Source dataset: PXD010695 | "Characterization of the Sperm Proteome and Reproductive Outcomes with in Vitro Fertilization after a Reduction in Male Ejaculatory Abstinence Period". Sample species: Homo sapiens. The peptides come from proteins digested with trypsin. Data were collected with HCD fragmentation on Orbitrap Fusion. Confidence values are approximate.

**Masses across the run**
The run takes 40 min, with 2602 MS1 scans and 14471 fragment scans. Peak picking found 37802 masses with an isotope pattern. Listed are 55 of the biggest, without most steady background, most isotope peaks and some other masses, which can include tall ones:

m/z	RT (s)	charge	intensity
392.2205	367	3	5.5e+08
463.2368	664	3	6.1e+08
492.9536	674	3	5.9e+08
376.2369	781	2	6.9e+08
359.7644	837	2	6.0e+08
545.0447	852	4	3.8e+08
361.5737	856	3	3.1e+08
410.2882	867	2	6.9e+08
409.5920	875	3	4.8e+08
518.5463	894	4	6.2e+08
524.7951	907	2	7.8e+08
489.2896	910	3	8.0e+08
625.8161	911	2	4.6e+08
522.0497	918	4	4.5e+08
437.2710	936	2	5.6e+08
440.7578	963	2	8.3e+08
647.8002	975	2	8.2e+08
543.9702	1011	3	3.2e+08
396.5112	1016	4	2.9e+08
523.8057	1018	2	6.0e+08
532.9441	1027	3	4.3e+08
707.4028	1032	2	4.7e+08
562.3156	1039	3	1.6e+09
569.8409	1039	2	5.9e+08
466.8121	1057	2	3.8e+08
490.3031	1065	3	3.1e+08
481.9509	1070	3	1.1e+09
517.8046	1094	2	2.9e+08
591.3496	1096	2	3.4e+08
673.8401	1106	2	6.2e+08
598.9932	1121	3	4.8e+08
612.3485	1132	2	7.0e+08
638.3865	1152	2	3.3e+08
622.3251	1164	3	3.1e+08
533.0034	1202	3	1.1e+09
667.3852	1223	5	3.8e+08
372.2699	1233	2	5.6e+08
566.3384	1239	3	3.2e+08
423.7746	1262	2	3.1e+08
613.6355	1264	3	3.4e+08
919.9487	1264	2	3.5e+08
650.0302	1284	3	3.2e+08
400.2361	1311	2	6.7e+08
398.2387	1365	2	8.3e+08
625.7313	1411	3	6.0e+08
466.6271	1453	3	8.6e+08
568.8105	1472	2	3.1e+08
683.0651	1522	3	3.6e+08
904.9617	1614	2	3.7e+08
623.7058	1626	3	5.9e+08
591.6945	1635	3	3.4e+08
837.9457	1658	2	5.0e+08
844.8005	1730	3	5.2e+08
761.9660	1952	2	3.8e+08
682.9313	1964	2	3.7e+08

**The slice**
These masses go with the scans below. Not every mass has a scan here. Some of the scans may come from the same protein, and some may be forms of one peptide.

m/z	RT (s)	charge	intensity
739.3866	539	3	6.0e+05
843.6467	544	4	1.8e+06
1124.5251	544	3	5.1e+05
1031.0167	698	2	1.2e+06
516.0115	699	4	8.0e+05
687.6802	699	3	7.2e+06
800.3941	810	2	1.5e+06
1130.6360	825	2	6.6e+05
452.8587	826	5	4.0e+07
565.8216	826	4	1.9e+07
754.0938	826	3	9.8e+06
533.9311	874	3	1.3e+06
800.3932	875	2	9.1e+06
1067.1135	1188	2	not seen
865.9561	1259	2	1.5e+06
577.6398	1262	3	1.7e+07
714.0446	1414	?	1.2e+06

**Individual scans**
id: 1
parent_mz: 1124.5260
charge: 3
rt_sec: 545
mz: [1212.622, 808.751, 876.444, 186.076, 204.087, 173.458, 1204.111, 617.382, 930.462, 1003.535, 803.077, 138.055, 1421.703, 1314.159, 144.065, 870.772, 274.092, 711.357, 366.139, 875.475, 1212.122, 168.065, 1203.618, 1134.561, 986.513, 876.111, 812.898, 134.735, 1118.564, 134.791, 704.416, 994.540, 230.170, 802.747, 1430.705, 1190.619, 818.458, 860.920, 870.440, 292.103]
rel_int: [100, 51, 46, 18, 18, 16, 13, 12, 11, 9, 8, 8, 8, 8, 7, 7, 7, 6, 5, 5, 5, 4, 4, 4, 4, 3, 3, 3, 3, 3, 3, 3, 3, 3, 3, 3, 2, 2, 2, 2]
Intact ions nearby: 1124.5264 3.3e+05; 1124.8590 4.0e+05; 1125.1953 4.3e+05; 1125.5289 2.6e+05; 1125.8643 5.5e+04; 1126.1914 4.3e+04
Peak assignments: -
Proposed peptide: unknown

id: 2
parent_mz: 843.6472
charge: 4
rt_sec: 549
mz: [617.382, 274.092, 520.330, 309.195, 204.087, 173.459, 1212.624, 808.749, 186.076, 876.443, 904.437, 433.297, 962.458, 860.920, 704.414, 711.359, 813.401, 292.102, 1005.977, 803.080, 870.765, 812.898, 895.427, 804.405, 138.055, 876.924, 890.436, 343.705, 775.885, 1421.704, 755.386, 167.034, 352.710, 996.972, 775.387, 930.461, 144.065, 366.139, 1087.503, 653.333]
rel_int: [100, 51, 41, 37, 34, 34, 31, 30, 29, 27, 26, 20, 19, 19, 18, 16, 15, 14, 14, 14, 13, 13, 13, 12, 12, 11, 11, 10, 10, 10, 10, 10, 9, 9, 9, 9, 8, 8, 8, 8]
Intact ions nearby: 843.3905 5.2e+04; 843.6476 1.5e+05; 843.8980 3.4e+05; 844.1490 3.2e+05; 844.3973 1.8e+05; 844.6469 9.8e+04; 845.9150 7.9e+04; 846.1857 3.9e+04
Peak assignments: -
Proposed peptide: not identified

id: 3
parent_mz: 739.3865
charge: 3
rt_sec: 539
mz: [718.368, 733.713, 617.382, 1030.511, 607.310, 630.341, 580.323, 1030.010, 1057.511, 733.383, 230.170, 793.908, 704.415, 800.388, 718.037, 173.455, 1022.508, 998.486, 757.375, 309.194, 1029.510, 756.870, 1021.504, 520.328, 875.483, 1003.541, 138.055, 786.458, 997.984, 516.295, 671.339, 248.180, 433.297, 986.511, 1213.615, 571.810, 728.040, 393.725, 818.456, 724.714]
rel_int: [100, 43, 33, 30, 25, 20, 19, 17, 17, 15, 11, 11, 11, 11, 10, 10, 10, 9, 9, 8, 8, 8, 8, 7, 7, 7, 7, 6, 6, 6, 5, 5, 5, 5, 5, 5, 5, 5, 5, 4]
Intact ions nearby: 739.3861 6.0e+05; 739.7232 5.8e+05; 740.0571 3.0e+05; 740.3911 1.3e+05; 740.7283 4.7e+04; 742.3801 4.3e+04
Peak assignments: cleaved tag at 230.170; y4^2+ at 309.194; b5^2+ at 393.725; y2 at 433.297; y3 at 520.328; b9^2+ at 607.310; y4 at 617.382; b10^2+ at 671.339; y5 at 704.415; precursor-H2O^3+ at 733.383; precursor-NH3^3+ at 733.713; b12^2+ at 756.870; b12^2+ isotope at 757.375; b13^2+ at 800.388; y6 at 818.456; y7 at 875.483; y8-NH3 at 986.511; y8 at 1003.541; b9 at 1213.615
Proposed peptide: (+229.16)-RGTQNPSQDQGNSPSGK(+229.16)
Confidence in the match: confident, 99%
Source protein: Semenogelin-1 (SEMG1, P04279)

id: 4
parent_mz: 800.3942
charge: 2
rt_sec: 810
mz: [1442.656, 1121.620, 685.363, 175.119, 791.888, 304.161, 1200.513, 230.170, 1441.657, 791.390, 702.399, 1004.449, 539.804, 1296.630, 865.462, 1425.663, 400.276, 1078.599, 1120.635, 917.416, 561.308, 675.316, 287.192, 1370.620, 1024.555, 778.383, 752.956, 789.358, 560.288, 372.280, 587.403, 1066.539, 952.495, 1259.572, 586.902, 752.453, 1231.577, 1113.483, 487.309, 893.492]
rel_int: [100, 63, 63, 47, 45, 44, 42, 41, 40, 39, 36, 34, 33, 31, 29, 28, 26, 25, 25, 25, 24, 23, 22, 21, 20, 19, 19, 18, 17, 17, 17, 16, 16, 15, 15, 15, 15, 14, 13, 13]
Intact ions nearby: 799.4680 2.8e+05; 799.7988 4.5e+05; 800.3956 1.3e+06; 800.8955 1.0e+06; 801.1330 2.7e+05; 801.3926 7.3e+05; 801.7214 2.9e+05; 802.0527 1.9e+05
Peak assignments: y1 at 175.119; cleaved tag at 230.170; b1 at 287.192; y2 at 304.161; a2 at 372.280; b2 at 400.276; b3 at 487.309; b5 at 702.399; precursor-H2O^2+ at 791.390; precursor-NH3^2+ at 791.888; b6 at 865.462; b7 at 952.495; b8 at 1066.539; y9 at 1113.483; y10 at 1200.513; b10 at 1296.630; b11 at 1425.663
Proposed peptide: (+229.16)-GISSQYSNTEER
Confidence in the match: confident, 99%
Source protein: Semenogelin-1 (SEMG1, P04279)

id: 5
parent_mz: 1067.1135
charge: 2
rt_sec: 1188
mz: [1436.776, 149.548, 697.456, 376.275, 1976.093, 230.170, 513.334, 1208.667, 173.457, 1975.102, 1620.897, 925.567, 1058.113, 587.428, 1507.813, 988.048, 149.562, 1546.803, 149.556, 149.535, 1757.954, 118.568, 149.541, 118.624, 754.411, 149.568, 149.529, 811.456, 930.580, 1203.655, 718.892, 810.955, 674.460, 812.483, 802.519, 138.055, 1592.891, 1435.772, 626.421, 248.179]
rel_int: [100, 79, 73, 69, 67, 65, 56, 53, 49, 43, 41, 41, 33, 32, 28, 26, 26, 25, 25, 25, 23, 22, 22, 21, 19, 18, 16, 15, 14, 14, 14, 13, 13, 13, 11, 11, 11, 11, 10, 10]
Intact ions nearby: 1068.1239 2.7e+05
Peak assignments: cleaved tag at 230.170; y1 at 376.275; y2 at 513.334; b1 at 587.428; y3 at 626.421; b2 at 674.460; y4 at 697.456; b8^2+ at 718.892; b9^2+ at 754.411; b3 at 802.519; b10^2+ at 810.955; b10^2+ isotope at 811.456; y5 at 812.483; y6 at 925.567; b4 at 930.580; precursor-H2O^2+ at 1058.113; y8 at 1203.655; b6 at 1208.667; b8 at 1436.776; b9 at 1507.813; y11 at 1546.803; b10 at 1620.897; b11 at 1757.954
Proposed peptide: (+229.16)-K(+229.16)SQQYDLN(+0.98)ALHK(+229.16)
Confidence in the match: confident, 99%
Source protein: Semenogelin-1 (SEMG1, P04279) (or a close relative)

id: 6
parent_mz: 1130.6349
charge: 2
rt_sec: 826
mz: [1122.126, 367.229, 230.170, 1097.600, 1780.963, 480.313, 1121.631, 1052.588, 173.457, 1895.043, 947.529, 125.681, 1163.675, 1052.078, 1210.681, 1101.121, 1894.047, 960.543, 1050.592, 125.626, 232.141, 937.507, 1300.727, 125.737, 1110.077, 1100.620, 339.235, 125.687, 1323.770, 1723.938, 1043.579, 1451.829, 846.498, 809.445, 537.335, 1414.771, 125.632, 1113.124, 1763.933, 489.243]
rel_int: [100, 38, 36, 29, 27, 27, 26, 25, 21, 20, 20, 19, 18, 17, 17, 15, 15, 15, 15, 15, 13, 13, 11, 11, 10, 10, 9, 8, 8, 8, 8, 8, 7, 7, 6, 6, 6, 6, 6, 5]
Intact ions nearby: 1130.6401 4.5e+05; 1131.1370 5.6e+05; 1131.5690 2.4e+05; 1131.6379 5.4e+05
Peak assignments: cleaved tag at 230.170; y2 at 232.141; a1 at 339.235; b1 at 367.229; b2 at 480.313; y4 at 489.243; b3 at 537.335; b6 at 809.445; y5 at 846.498; b7 at 937.507; y15^2+ at 947.529; y6 at 960.543; b15^2+ at 1043.579; b8 at 1050.592; y7 at 1097.600; precursor-H2O^2+ at 1121.631; precursor-NH3^2+ at 1122.126; b9 at 1163.675; y8 at 1210.681; b10 at 1300.727; y9 at 1323.770; b11 at 1414.771; y10 at 1451.829; y13 at 1723.938; y14-NH3 at 1763.933; y14 at 1780.963; y15 at 1894.047; y15 isotope at 1895.043
Proposed peptide: (+229.16)-HLGGSQQLLHNK(+229.16)QEGR
Confidence in the match: confident, 99%
Source protein: Semenogelin-1 (SEMG1, P04279)

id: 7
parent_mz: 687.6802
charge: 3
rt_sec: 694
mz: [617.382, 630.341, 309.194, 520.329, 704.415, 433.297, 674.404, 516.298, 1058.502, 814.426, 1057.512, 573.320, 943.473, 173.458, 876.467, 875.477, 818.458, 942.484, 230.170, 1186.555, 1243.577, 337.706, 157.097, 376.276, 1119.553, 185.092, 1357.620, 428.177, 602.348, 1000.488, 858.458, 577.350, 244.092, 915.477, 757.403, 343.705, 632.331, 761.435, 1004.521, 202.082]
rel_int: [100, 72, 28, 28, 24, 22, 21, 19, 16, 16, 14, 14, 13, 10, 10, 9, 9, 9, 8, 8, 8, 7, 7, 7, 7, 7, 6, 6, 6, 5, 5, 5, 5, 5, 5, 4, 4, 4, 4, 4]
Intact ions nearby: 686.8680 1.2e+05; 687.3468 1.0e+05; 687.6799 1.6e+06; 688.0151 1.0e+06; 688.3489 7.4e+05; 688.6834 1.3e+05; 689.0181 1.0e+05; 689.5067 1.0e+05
Against scan 3, the neutral mass is about 155.12 Da lighter. The peaks in common include scan 3's y2, y3, y4, y4^2+, y5, y6 and y7.
Peak assignments: internal-PS-CO at 157.097; internal-PS at 185.092; internal-NS at 202.082; cleaved tag at 230.170; internal-QD at 244.092; y4^2+ at 309.194; y5-H2O^2+ at 343.705; y1 at 376.276; internal-PSQD at 428.177; y2 at 433.297; b3 at 516.298; y3 at 520.329; a4 at 602.348; y4 at 617.382; b4 at 630.341; y5 at 704.415; b6 at 814.426; y6 at 818.458; y7-NH3 at 858.458; y7 at 875.477; b7 at 942.484; y8 at 1004.521; b8 at 1057.512; y9 at 1119.553; b9 at 1186.555; b10 at 1243.577; b11 at 1357.620
Proposed peptide: (+229.16)-GTQNPSQDQ(+0.98)GNSPSGK(+229.16)
Confidence in the match: probable, 95%
Source protein: Semenogelin-1 (SEMG1, P04279) (or a close relative)

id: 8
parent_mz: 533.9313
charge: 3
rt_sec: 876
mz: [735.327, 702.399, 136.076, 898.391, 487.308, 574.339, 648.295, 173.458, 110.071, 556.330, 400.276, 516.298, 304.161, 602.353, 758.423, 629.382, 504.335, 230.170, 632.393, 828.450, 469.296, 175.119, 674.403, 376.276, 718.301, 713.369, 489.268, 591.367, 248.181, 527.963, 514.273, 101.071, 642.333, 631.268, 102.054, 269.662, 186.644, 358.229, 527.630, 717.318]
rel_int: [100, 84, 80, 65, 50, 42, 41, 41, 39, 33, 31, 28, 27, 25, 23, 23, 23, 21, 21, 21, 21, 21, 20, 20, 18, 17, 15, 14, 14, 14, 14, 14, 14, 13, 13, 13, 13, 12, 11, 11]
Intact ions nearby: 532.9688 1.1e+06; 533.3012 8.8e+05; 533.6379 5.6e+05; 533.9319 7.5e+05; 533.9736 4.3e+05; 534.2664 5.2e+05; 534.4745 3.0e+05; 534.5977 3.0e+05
The same neutral mass as scan 4, at another charge. The peaks in common include that scan's b2, b3, b5, y1 and y2.
Peak assignments: Imm-Q at 101.071; Imm-E at 102.054; Imm-Y at 136.076; y1 at 175.119; cleaved tag at 230.170; y2 at 304.161; b2 at 400.276; b3-H2O at 469.296; b3 at 487.308; b4-H2O at 556.330; b4 at 574.339; y5-NH3 at 631.268; y5 at 648.295; a5 at 674.403; b5 at 702.399; y6-H2O at 717.318; y6-NH3 at 718.301; y6 at 735.327; y7 at 898.391
Proposed peptide: (+229.16)-GISSQYSNTEER
Confidence in the match: confident, 99%
Source protein: Semenogelin-1 (SEMG1, P04279)
Probably mixed in: (+229.16)-QSALEEAQQNPR/3 at m/z 533.95, with y4 at 514.273; b3 at 516.298; b4 at 629.382; y5 at 642.333; y6 at 713.369; b5 at 758.423

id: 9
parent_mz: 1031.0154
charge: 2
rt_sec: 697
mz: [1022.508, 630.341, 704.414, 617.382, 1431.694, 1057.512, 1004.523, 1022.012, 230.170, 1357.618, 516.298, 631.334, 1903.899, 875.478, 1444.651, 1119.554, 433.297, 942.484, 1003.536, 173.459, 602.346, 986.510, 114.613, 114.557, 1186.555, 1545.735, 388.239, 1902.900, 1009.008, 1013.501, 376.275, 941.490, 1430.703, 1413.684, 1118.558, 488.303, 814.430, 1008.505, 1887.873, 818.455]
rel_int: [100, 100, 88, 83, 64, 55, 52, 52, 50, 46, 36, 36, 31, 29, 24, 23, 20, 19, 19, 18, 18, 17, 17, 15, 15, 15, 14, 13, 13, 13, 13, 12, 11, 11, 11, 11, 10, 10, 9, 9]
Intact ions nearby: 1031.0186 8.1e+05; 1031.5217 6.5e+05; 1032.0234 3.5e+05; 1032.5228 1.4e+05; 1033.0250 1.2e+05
Same neutral mass as scan 7, in a different charge state and at about the same time. Recurring here: scan 7's y1, y2, y4, y5, y6, y7, y8 and y9.
Peak assignments: cleaved tag at 230.170; y1 at 376.275; b2 at 388.239; y2 at 433.297; a3 at 488.303; b3 at 516.298; a4 at 602.346; y4 at 617.382; b4 at 630.341; y5 at 704.414; b6 at 814.430; y6 at 818.455; y7 at 875.478; b7 at 942.484; y8-H2O at 986.510; y8 at 1004.523; precursor-H2O^2+ at 1022.012; precursor-NH3^2+ at 1022.508; b8 at 1057.512; y9 at 1119.554; b9 at 1186.555; b11 at 1357.618; y12-H2O at 1413.684; y12 at 1431.694; b12 at 1444.651; y13 at 1545.735
Proposed peptide: (+229.16)-GTQNPSQDQ(+0.98)GNSPSGK(+229.16)
Confidence in the match: confident, 99%
Source protein: Semenogelin-1 (SEMG1, P04279) (or a close relative)

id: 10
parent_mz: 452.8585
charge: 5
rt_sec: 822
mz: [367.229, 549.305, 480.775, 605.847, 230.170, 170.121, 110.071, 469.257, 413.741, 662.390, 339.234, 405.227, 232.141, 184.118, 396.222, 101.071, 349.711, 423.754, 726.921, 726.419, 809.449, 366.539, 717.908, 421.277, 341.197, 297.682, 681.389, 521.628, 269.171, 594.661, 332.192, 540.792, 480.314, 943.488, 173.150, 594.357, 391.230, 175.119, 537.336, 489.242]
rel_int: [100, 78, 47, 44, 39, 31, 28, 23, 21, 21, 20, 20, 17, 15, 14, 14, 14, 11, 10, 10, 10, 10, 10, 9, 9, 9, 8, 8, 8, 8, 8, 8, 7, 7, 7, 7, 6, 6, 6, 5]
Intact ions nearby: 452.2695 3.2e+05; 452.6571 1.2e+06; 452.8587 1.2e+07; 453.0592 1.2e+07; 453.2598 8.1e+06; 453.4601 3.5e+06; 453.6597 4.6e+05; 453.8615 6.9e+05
The same neutral mass as scan 6, in a different charge state and at about the same time. Recurring here: that scan's b1, b2, b3, b6, y2 and y4.
Peak assignments: Imm-Q at 101.071; Imm-H at 110.071; y1 at 175.119; b1^2+ at 184.118; cleaved tag at 230.170; y2 at 232.141; b3^2+ at 269.171; b4^2+ at 297.682; b5-H2O^2+ at 332.192; a1 at 339.234; b5^2+ at 341.197; y7^3+ at 366.539; b1 at 367.229; b6-H2O^2+ at 396.222; b6^2+ at 405.227; y5^2+ at 423.754; b7^2+ at 469.257; b2 at 480.314; y6^2+ at 480.775; y4 at 489.242; b3 at 537.336; y7-NH3^2+ at 540.792; y7^2+ at 549.305; b4 at 594.357; y8^2+ at 605.847; y9^2+ at 662.390; b5 at 681.389; y10-NH3^2+ at 717.908; y10^2+ at 726.419; y10^2+ isotope at 726.921; b6 at 809.449
Proposed peptide: (+229.16)-HLGGSQQLLHNK(+229.16)QEGR
Confidence in the match: confident, 99%
Source protein: Semenogelin-1 (SEMG1, P04279)

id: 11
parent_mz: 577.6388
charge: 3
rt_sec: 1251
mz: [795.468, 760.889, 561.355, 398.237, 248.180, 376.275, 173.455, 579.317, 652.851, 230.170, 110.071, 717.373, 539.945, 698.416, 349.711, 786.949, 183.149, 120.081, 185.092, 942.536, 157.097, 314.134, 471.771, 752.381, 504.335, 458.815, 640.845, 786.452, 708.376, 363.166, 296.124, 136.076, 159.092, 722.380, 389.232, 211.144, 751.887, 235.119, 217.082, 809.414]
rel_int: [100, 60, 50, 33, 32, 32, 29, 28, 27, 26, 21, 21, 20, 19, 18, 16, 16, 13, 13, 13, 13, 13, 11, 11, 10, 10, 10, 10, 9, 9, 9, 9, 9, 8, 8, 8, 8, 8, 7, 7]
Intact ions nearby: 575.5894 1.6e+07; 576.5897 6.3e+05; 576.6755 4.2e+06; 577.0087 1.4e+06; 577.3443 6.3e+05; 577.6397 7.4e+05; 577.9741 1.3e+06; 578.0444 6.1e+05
Peak assignments: Imm-H at 110.071; Imm-F at 120.081; internal-PS-CO at 157.097; a2 at 183.149; internal-PS at 185.092; b2 at 211.144; internal-SE at 217.082; cleaved tag at 230.170; internal-PH at 235.119; internal-PSE-H2O at 296.124; internal-PSE at 314.134; y4^2+ at 349.711; internal-FSQ at 363.166; y1 at 376.275; y5^2+ at 398.237; y6^2+ at 471.771; y2 at 504.335; y12^3+ at 539.945; y3 at 561.355; y8^2+ at 579.317; y9^2+ at 652.851; y4 at 698.416; y10^2+ at 717.373; y11-H2O^2+ at 751.887; y11-NH3^2+ at 752.381; y11^2+ at 760.889; y5 at 795.468; y12^2+ at 809.414; y6 at 942.536
Proposed peptide: LPSEFSQFPHGQK(+229.16)
Confidence in the match: confident, 99%
Source protein: Semenogelin-1 (SEMG1, P04279)

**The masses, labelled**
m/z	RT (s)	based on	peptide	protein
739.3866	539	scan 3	(+229.16)-RGTQNPSQDQGNSPSGK(+229.16)	SEMG1
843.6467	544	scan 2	unknown	-
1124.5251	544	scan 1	unknown	-
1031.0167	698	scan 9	(+229.16)-GTQNPSQDQ(+0.98)GNSPSGK(+229.16)	SEMG1 (or a close relative)
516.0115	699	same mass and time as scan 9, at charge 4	(+229.16)-GTQNPSQDQ(+0.98)GNSPSGK(+229.16)	SEMG1 (or a close relative)
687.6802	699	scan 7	(+229.16)-GTQNPSQDQ(+0.98)GNSPSGK(+229.16)	SEMG1 (or a close relative)
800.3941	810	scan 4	(+229.16)-GISSQYSNTEER	SEMG1
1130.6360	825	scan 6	(+229.16)-HLGGSQQLLHNK(+229.16)QEGR	SEMG1
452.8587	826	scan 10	(+229.16)-HLGGSQQLLHNK(+229.16)QEGR	SEMG1
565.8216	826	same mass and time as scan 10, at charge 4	(+229.16)-HLGGSQQLLHNK(+229.16)QEGR	SEMG1
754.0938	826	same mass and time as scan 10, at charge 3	(+229.16)-HLGGSQQLLHNK(+229.16)QEGR	SEMG1
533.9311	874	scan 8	(+229.16)-GISSQYSNTEER	SEMG1
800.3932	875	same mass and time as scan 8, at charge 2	(+229.16)-GISSQYSNTEER	SEMG1
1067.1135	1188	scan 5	(+229.16)-K(+229.16)SQQYDLN(+0.98)ALHK(+229.16)	SEMG1 (or a close relative)
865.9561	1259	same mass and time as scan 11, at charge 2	LPSEFSQFPHGQK(+229.16)	SEMG1
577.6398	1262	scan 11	LPSEFSQFPHGQK(+229.16)	SEMG1
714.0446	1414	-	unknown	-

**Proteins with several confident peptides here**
- Scans 3, 4, 5, 6, 7, 8, 9, 10 and 11: 6 peptides of Semenogelin-1 (SEMG1, P04279). These scans cover residues 32-44, 81-92, 99-114 and 137-165 of its 462 residues. 2 of the peptides could also come from a close relative.